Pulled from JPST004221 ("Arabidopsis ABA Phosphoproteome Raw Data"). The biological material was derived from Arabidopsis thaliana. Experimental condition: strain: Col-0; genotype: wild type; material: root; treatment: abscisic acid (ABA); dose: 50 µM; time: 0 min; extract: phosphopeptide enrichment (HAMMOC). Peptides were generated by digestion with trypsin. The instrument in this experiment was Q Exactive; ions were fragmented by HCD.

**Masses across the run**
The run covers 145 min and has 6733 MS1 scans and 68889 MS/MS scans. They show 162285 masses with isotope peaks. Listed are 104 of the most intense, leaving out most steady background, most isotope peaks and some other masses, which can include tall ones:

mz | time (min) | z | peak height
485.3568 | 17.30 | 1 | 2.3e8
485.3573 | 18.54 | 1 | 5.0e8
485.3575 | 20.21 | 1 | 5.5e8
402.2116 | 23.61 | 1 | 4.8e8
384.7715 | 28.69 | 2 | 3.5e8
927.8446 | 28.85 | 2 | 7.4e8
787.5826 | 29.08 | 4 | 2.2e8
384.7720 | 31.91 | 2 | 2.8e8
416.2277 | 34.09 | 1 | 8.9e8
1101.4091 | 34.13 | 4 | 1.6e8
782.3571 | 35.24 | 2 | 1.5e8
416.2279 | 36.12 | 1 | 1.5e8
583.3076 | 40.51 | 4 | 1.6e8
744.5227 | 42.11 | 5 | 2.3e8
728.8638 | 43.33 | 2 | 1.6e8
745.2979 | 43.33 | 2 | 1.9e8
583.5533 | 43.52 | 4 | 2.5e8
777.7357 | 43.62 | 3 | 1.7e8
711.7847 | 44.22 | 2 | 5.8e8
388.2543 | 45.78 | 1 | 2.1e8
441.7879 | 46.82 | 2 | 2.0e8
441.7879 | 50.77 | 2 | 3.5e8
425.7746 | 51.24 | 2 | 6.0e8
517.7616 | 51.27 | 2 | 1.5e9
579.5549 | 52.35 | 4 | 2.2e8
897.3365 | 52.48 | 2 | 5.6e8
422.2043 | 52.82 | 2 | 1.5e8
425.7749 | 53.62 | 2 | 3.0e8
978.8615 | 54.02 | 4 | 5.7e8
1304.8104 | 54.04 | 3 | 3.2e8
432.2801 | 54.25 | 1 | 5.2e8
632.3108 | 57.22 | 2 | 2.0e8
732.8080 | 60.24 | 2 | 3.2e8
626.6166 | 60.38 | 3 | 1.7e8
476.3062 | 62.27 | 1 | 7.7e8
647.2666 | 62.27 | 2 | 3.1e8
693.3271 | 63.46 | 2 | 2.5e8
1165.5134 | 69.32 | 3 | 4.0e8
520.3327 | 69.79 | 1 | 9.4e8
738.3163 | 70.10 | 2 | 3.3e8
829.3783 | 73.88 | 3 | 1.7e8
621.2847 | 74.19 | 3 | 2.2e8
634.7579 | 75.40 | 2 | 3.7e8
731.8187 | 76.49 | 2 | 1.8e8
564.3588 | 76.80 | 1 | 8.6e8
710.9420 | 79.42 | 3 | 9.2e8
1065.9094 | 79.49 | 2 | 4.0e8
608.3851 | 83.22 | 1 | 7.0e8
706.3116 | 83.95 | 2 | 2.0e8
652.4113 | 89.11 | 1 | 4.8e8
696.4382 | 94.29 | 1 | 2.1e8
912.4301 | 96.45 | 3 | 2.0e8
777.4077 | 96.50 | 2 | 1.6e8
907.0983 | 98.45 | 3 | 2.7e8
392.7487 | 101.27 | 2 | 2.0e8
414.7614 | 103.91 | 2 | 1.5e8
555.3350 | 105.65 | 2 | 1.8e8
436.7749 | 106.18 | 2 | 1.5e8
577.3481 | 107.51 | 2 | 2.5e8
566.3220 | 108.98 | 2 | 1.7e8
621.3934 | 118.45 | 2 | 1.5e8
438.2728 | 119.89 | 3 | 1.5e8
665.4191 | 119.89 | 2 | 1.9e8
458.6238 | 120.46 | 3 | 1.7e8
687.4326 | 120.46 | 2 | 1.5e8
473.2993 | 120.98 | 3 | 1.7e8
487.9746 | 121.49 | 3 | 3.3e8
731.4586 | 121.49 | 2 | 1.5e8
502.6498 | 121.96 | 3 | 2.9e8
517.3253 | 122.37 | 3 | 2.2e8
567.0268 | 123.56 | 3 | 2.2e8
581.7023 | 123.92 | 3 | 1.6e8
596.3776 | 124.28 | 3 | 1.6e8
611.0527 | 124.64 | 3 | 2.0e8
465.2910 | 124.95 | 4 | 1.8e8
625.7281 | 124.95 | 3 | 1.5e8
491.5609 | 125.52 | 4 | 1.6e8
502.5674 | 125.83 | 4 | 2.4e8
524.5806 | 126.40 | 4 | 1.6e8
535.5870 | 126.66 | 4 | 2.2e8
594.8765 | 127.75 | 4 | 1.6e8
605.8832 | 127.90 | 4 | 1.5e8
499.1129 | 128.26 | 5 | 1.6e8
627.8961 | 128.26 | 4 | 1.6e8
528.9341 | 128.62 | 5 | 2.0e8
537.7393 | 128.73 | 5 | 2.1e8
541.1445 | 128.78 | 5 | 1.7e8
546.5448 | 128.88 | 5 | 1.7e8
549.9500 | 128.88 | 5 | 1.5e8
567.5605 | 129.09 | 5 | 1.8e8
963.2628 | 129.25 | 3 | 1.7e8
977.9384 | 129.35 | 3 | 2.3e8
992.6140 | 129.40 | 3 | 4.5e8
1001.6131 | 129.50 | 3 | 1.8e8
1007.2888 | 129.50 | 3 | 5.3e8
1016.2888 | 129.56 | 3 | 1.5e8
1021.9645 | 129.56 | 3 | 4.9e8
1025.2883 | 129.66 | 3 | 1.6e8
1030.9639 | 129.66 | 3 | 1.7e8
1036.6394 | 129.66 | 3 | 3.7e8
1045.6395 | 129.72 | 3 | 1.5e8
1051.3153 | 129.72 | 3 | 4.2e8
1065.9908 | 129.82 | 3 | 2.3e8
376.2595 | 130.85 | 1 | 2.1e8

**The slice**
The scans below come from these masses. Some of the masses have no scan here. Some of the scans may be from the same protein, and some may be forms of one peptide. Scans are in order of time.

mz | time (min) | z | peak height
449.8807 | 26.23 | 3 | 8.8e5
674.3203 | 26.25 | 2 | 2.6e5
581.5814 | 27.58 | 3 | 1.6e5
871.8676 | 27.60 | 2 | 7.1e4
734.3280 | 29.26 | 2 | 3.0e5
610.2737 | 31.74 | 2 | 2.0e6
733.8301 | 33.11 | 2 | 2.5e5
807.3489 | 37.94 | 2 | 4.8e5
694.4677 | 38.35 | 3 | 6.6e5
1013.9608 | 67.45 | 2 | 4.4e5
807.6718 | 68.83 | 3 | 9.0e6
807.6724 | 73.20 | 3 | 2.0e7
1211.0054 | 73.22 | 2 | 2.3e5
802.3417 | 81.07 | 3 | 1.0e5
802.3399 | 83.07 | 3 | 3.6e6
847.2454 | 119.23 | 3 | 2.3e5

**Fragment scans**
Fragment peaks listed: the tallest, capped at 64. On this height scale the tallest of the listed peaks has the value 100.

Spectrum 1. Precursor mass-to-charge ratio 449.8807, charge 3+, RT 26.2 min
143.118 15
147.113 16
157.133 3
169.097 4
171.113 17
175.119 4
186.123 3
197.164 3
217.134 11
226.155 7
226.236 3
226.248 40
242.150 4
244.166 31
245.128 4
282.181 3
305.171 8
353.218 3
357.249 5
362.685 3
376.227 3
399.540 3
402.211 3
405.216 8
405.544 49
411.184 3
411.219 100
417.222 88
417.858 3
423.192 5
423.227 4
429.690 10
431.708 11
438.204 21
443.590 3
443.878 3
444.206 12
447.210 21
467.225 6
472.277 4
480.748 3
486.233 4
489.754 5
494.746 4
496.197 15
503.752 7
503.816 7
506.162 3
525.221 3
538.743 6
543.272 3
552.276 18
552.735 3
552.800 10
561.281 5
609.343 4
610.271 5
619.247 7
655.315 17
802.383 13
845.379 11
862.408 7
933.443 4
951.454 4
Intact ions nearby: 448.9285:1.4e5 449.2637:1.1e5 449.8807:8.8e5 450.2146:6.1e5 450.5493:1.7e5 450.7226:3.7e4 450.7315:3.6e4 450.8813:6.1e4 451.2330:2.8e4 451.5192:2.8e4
First choice: KGLAS[Phospho]SDHDIPK
Confidence in the match: tentative
Alternatives: KGLASS[Phospho]DHDIPK (tentative)
Interpreted peaks (top candidate):
y1 147.113
y2 244.166
y3 357.249
y4 472.277
y5^2 305.171
y6^2 362.685
y9^2 525.221
y11^2 610.271
b2 186.123
b9^2 496.197
b10^2 552.735
y2-18 226.155
y9-98 951.454
y11-98^2 561.281
b2-17 169.097
b3-17 282.181
b4-17 353.218
b9-98^2 447.210
b10-98^2 503.752
b11-98^2 552.276
p-98^3 417.222
p-18^3 443.878
p-17^3 444.206
int. GLA 242.150

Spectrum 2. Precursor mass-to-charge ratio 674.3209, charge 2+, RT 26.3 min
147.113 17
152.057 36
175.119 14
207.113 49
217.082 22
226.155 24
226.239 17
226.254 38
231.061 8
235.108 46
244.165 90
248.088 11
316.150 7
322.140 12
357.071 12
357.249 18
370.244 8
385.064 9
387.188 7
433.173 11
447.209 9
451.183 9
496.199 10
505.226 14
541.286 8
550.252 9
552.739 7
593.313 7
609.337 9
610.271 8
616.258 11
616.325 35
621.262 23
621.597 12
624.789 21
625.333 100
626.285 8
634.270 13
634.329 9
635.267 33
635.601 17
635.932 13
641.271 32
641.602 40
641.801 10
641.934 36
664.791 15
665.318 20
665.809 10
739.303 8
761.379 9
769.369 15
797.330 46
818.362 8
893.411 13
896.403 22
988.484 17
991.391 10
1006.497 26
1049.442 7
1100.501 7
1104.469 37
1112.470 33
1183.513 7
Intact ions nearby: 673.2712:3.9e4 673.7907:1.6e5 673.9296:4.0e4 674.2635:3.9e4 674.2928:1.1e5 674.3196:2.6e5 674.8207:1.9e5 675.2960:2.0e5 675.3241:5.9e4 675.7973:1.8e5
First choice: KGLAS[Phospho]SDHDIPK
Confidence in the match: fair
Alternatives: KGLASS[Phospho]DHDIPK (speculative)
Interpreted peaks (top candidate):
y1 147.113
y2 244.165
y3 357.249
y5 609.337
y9 1049.442
y11^2 610.271
b4 370.244
b7 739.303
b9 991.391
b9^2 496.199
b10 1104.469
b10^2 552.739
y2-18 226.155
b9-98 893.411
b9-98^2 447.209
b10-98 1006.497
b11-18 1183.513
p-98^2 625.333
p-18^2 665.318
p-17^2 665.809

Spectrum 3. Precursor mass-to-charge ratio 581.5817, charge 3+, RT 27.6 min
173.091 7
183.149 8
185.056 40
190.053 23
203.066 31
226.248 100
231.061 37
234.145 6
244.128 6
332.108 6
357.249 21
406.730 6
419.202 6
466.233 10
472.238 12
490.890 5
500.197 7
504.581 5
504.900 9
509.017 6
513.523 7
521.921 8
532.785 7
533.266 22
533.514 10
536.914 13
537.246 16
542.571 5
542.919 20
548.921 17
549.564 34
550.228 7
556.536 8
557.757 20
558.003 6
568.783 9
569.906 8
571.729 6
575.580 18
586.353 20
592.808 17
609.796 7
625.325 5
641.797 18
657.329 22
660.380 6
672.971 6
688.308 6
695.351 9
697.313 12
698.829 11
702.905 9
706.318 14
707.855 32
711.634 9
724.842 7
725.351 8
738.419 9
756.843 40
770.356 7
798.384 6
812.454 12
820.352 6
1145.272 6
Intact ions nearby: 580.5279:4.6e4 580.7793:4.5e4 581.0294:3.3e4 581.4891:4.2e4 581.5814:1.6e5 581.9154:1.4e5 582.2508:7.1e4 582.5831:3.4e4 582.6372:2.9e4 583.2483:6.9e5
First choice: DDTEM[Oxidation]RS[Phospho]PETQPIK
Confidence in the match: good
Interpreted peaks:
y3 357.249
y5 586.353
y7 812.454
y7^2 406.730
y10^2 641.797
y11^2 706.318
y12^2 756.843
y12^3 504.900
b2 231.061
b3 332.108
y10-98^2 592.808
y10-64^2 609.796
y11-98^2 657.329
y11-18^2 697.313
y12-98^2 707.855
y12-64^2 724.842
a2 203.066
p-98^3 548.921
p-18^3 575.580

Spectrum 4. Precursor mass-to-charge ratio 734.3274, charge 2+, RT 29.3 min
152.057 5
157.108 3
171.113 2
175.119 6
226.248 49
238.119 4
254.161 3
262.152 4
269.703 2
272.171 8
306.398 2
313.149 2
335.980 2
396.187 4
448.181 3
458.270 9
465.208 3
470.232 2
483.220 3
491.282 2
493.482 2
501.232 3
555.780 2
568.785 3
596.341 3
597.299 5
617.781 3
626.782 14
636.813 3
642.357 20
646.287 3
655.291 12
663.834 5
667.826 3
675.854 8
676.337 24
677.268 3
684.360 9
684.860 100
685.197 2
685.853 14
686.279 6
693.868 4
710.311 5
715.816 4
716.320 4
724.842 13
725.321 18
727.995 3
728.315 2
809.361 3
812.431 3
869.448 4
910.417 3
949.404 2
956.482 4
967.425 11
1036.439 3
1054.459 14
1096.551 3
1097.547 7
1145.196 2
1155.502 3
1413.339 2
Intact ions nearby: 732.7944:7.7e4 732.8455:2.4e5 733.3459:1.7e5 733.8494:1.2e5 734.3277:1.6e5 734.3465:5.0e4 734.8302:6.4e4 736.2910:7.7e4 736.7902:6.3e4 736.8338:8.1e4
First choice: TGGPTSGTS[Phospho]PSPVSR
Confidence in the match: good
Interpreted peaks:
y1 175.119
y2 262.152
y4 458.270
y6 642.357
y7 809.361
y8 910.417
y9 967.425
y10 1054.459
y11 1155.502
y12^2 626.782
y13^2 655.291
b4 313.149
b6 501.232
y1-18 157.108
y8-98 812.431
y9-98 869.448
y9-18 949.404
y10-98 956.482
y10-18 1036.439
y12-18^2 617.781
y13-18^2 646.287
b5-18 396.187
b6-18 483.220
b9-98 728.315
p-18^2 725.321

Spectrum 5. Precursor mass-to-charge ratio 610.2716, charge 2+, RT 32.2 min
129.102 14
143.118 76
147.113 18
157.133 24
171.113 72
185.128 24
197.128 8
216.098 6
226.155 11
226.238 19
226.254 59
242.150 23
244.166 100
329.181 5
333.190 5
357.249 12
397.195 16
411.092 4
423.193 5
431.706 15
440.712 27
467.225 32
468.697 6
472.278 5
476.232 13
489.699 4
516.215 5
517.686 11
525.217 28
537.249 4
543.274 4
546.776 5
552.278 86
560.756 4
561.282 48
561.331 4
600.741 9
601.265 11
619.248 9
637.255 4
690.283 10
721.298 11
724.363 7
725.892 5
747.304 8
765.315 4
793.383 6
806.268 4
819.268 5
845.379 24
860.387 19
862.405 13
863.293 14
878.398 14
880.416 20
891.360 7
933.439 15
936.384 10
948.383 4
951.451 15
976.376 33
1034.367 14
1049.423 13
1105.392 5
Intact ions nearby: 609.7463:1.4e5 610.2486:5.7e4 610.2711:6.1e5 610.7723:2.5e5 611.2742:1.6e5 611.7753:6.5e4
First choice: GLASS[Phospho]DHDIPK
Confidence in the match: firm
Interpreted peaks:
y1 147.113
y2 244.166
y3 357.249
y4 472.278
y6 724.363
y7 891.360
y8^2 489.699
y9 1049.423
y9^2 525.217
b2 171.113
b3 242.150
b4 329.181
b8 863.293
b9 976.376
y1-18 129.102
y2-18 226.155
y7-98 793.383
y7-98^2 397.195
y8-98 880.416
y8-98^2 440.712
y9-98 951.451
y9-98^2 476.232
y9-18^2 516.215
b8-98 765.315
b9-98 878.398
a2 143.118
a9 948.383
p-98^2 561.282
p-18^2 601.265
int. LA-28 157.133
int. LA 185.128

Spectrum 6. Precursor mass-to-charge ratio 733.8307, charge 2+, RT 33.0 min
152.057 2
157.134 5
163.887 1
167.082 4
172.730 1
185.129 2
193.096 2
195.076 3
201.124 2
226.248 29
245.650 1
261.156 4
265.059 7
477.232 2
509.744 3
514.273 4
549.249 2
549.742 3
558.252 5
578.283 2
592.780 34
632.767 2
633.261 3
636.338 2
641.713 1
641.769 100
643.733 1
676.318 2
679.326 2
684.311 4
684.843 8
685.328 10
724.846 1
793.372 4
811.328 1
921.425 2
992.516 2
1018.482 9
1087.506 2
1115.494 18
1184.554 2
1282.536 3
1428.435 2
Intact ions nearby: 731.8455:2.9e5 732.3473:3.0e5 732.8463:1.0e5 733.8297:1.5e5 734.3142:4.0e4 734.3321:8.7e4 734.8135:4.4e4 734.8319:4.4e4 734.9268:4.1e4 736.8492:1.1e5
First choice: ALPS[Phospho]PQNTTSEGGK
Confidence in the match: firm
Interpreted peaks:
y3 261.156
y5 477.232
y6 578.283
y7 679.326
y8 793.372
y9 921.425
y10 1018.482
y10^2 509.744
y12 1282.536
y12^2 641.769
b2 185.129
y11-98 1087.506
y12-98 1184.554
y12-98^2 592.780
y12-18^2 632.767
y12-17^2 633.261
a2 157.134
p-98^2 684.843
int. PS[Phospho] 265.059

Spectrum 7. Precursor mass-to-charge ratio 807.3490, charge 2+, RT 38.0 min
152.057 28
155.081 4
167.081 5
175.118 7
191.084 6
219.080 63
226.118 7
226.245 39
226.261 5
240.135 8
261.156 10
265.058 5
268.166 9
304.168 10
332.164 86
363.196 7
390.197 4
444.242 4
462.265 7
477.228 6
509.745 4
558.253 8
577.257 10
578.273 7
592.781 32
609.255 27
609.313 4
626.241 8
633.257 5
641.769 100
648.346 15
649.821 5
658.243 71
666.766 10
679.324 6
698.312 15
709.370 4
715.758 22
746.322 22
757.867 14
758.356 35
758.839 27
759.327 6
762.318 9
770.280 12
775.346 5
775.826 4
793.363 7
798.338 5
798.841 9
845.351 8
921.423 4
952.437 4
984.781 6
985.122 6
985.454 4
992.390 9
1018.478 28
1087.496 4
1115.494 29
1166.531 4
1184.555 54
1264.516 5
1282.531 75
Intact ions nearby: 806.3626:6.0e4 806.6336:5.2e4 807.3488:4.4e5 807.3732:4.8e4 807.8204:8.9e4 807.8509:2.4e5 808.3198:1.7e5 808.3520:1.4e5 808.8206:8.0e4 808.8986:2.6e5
Relative to scan 6, the neutral mass is about 147.04 Da heavier. The peaks in common include scan 6's y6, y7, y8, y9, y10, y10^2, y12 and y12^2. Moved by the same mass: scan 6's b2 to 332.164 (b3 here).
First choice: M[Oxidation]ALPS[Phospho]PQNTTSEGGK
Confidence in the match: firm
Interpreted peaks:
y3 261.156
y4 390.197
y5 477.228
y6 578.273
y7 679.324
y8 793.363
y9 921.423
y10 1018.478
y10^2 509.745
y12 1282.531
y12^2 641.769
y13^2 698.312
b2 219.080
b3 332.164
y11-98 1087.496
y12-98 1184.555
y12-18 1264.516
y12-98^2 592.781
y12-17^2 633.257
b2-64 155.081
b3-64 268.166
a2 191.084
a3 304.168
p-98^2 758.356
p-64^2 775.346
p-18^2 798.338
p-17^2 798.841
int. PQ 226.118
int. PS[Phospho] 265.058

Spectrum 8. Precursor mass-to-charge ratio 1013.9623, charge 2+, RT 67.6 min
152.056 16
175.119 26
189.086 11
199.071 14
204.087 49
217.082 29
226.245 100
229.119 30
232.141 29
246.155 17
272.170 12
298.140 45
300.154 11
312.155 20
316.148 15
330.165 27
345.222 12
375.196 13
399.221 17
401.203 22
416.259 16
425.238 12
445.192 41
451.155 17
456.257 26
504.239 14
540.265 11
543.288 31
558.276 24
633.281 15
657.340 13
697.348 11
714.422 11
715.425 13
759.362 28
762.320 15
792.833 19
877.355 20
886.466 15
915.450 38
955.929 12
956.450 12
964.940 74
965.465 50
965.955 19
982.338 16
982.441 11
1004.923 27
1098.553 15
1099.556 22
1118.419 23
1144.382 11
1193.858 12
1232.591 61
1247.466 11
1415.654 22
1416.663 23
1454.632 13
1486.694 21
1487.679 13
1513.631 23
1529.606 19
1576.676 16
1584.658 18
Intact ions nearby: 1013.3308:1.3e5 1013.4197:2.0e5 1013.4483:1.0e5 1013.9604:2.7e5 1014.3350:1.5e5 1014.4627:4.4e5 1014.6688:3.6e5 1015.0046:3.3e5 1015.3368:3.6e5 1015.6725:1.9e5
First choice: IDTIAGGS[Phospho]PGYGVSESPSPR
Confidence in the match: firm
Interpreted peaks:
y1 175.119
y2 272.170
y4 456.257
y5 543.288
y7 759.362
y9 915.450
y12 1232.591
y15 1513.631
y16 1584.658
y16^2 792.833
b2 229.119
b3 330.165
y15-98 1415.654
y16-98 1486.694
b3-18 312.155
b4-18 425.238
b8-98 697.348
int. VSE-18 298.140
int. VSE 316.148
int. DTIA 401.203
y15-98 13C 1416.663

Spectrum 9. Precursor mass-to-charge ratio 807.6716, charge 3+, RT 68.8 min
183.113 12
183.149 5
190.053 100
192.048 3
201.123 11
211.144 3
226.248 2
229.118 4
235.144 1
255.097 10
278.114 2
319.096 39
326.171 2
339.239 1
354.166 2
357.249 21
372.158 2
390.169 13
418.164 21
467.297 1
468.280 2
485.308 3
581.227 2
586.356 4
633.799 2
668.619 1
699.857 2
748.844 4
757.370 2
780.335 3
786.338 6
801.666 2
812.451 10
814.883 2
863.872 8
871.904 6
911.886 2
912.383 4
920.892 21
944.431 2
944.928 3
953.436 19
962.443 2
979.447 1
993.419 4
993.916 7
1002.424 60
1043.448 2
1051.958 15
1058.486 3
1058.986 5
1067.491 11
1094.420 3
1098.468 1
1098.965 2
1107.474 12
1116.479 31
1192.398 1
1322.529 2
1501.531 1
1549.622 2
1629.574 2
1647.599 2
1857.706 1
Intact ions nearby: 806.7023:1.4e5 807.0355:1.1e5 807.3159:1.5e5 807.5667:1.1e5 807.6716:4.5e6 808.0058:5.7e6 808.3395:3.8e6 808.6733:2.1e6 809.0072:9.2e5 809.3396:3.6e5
Compared with scan 3, the neutral mass is about 678.27 Da heavier. The peaks in common include that scan's y3, y5 and y7.
First choice: [Acetyl]-M[Oxidation]EVYNDDTEMRS[Phospho]PETQPIK
Confidence in the match: firm
Interpreted peaks:
y3 357.249
y4 485.308
y5 586.356
y7 812.451
y8 979.447
y10^2 633.799
y12^2 748.844
y14^2 863.872
y15^2 920.892
y16^2 1002.424
y16^3 668.619
y17^2 1051.958
y18^2 1116.479
b1 190.053
b2 319.096
b3 418.164
b4 581.227
y3-18 339.239
y4-18 467.297
y4-17 468.280
y12-98^2 699.857
y13-98^2 757.370
y14-98^2 814.883
y15-98^2 871.904
y15-18^2 911.886
y15-17^2 912.383
y16-98^2 953.436
y16-18^2 993.419
y16-17^2 993.916
y17-17^2 1043.448
y18-98^2 1067.491
y18-18^2 1107.474
b2-64 255.097
b3-64 354.166
a3 390.169
p-64^3 786.338
p-18^3 801.666
int. PI-28 183.149
int. EV-28 201.123
int. PI 211.144
int. EV 229.118
int. YN 278.114

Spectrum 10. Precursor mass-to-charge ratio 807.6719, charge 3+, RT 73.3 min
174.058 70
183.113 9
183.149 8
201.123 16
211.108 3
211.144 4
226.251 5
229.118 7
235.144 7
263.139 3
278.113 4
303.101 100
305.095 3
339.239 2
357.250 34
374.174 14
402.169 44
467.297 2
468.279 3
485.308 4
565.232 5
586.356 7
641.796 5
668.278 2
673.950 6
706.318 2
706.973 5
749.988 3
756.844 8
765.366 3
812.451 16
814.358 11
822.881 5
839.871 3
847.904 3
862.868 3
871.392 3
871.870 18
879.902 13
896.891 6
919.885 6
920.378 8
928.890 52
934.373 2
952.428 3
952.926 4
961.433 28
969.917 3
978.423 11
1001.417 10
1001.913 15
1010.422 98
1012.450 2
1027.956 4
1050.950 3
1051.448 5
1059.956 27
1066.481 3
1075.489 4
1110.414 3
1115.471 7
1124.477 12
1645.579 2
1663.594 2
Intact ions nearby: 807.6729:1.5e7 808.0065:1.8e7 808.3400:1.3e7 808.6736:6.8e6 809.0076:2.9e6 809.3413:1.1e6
The same precursor as scan 9, but 5 min later. A modification may sit on another residue here, which would move the fragments between the two sites. Recurring here: that scan's y3, y4, y5 and y7.
First choice: [Acetyl]-MEVYNDDTEM[Oxidation]RS[Phospho]PETQPIK
Confidence in the match: firm
Interpreted peaks:
y3 357.250
y4 485.308
y5 586.356
y7 812.451
y10^2 641.796
y11^2 706.318
y12^2 756.844
y13^2 814.358
y14^2 871.870
y15^2 928.890
y16^2 1010.422
y16^3 673.950
y17^2 1059.956
y17^3 706.973
y18^2 1124.477
y18^3 749.988
b1 174.058
b2 303.101
b3 402.169
b4 565.232
y3-18 339.239
y4-18 467.297
y4-17 468.279
y8-18 961.433
y13-98^2 765.366
y14-98^2 822.881
y14-64^2 839.871
y14-18^2 862.868
y15-98^2 879.902
y15-64^2 896.891
y15-18^2 919.885
y15-17^2 920.378
y16-64^2 978.423
y16-18^2 1001.417
y16-17^2 1001.913
y17-64^2 1027.956
y17-18^2 1050.950
y17-17^2 1051.448
y18-98^2 1075.489
y18-18^2 1115.471
a3 374.174
int. PI-28 183.149
int. EV-28 201.123
int. EV-18 211.108
int. PI 211.144
int. EV 229.118
int. VY-28 235.144
int. VY 263.139
int. YN 278.113

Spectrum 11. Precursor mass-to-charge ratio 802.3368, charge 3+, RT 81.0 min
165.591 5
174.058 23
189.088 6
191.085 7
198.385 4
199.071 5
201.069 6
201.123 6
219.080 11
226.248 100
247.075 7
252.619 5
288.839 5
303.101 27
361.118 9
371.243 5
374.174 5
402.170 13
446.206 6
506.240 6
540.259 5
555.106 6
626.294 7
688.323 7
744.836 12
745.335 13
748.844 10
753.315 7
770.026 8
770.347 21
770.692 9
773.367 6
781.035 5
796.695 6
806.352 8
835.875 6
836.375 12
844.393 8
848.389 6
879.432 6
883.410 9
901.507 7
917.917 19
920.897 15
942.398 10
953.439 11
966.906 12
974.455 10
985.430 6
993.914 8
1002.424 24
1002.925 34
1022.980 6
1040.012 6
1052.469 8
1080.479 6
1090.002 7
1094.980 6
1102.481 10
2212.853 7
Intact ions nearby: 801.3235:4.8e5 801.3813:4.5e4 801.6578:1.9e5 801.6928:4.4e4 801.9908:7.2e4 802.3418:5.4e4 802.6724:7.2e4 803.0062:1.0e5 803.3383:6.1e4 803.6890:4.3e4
Compared with scan 9, this peptide measures about 16.00 Da lighter. Shared peaks include that scan's y12^2, y15^2 and y16^2. Shifted by that mass: that scan's b3 to 402.170.
First choice: [Acetyl]-MEVYNDDTEMRS[Phospho]PETQPIK
Confidence in the match: fair
Alternatives: [Acetyl]-MEVYNDDTEMRSPET[Phospho]QPIK (speculative); [Acetyl]-MEVYNDDT[Phospho]EMRSPETQPIK (speculative)
Interpreted peaks (top candidate):
y12^2 748.844
y13^2 806.352
y15^2 920.897
y16^2 1002.424
b1 174.058
b2 303.101
b3 402.170
y16-98^2 953.439
y16-17^2 993.914
a3 374.174
y16^2 13C 1002.925

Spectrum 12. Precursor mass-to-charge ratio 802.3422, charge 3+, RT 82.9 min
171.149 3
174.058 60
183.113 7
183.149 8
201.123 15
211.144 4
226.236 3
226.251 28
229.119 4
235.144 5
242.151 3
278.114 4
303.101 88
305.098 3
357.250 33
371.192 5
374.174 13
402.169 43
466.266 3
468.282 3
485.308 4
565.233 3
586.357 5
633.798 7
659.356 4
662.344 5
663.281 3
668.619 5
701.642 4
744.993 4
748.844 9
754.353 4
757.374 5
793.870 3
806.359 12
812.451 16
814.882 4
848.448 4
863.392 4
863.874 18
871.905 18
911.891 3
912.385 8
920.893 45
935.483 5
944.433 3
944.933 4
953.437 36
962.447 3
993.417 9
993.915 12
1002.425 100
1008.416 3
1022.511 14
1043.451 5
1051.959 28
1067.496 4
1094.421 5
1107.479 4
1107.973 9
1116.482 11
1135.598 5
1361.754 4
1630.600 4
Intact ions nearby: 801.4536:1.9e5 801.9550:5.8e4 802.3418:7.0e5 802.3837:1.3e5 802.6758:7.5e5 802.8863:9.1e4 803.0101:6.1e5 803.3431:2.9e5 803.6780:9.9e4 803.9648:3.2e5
Compared with scan 9, the neutral mass is about 15.99 Da lighter. The peaks in common include that scan's y10^2, y12^2, y14^2, y15^2, y16^2, y16^3, y17^2 and y18^2. Moved by the same mass: scan 9's b1 to 174.058, b2 to 303.101, b3 to 402.169, b4 to 565.233.
First choice: [Acetyl]-MEVYNDDTEMRS[Phospho]PETQPIK
Confidence in the match: firm
Interpreted peaks:
y3 357.250
y4 485.308
y5 586.357
y7 812.451
y10^2 633.798
y12^2 748.844
y13^2 806.359
y14^2 863.874
y15^2 920.893
y16^2 1002.425
y16^3 668.619
y17^2 1051.959
y17^3 701.642
y18^2 1116.482
b1 174.058
b2 303.101
b3 402.169
b4 565.233
y4-17 468.282
y13-98^2 757.374
y14-98^2 814.882
y15-98^2 871.905
y15-18^2 911.891
y15-17^2 912.385
y16-98^2 953.437
y16-18^2 993.417
y16-17^2 993.915
y17-17^2 1043.451
y18-98^2 1067.496
y18-18^2 1107.479
y18-17^2 1107.973
a3 374.174
int. PI-28 183.149
int. EV-28 201.123
int. PI 211.144
int. EV 229.119
int. YN 278.114

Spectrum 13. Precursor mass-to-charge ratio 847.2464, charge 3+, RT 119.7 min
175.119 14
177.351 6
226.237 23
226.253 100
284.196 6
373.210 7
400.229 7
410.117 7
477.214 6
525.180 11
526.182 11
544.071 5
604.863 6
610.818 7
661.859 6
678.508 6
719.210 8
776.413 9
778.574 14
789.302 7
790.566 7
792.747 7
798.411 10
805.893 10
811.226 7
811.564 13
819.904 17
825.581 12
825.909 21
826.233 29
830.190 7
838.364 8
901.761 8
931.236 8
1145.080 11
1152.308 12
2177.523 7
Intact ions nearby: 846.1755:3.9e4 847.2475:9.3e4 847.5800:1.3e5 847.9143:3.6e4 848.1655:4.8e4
First choice: no confident match

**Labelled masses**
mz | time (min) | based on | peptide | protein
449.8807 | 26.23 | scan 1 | KGLAS[Phospho]SDHDIPK (site uncertain) | TGA10
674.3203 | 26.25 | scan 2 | KGLAS[Phospho]SDHDIPK (site uncertain) | TGA10
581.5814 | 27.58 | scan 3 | DDTEM[Oxidation]RS[Phospho]PETQPIK | HAT
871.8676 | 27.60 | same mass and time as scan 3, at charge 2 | DDTEM[Oxidation]RS[Phospho]PETQPIK | HAT
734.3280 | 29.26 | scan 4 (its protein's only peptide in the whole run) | TGGPTSGTS[Phospho]PSPVSR | TCX5 (rests on one peptide)
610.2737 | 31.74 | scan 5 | GLASS[Phospho]DHDIPK | TGA10
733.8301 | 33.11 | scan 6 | ALPS[Phospho]PQNTTSEGGK | HAT
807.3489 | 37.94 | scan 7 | M[Oxidation]ALPS[Phospho]PQNTTSEGGK | HAT
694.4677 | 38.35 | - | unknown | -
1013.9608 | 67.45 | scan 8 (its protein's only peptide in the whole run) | IDTIAGGS[Phospho]PGYGVSESPSPR | MQB2.8 (rests on one peptide)
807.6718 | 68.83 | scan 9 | [Acetyl]-M[Oxidation]EVYNDDTEMRS[Phospho]PETQPIK | HAT
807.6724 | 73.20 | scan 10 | [Acetyl]-MEVYNDDTEM[Oxidation]RS[Phospho]PETQPIK | HAT
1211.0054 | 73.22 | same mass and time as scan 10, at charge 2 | [Acetyl]-MEVYNDDTEM[Oxidation]RS[Phospho]PETQPIK | HAT
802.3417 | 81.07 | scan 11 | [Acetyl]-MEVYNDDTEMRS[Phospho]PETQPIK (site uncertain) | HAT
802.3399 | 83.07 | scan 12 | [Acetyl]-MEVYNDDTEMRS[Phospho]PETQPIK | HAT
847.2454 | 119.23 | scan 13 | unknown | -

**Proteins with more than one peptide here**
- Scans 1, 2 and 5: 2 peptides of Transcription factor TGA10 (TGA10, E3VNM4). These scans cover residues 145-156 of its 460 residues.
- Scans 3, 6, 7, 9, 10, 11 and 12: 4 peptides of Zinc finger BED domain-containing protein DAYSLEEPER (HAT, Q9M2N5). These scans cover residues 1-19 and 556-570 of its 696 residues.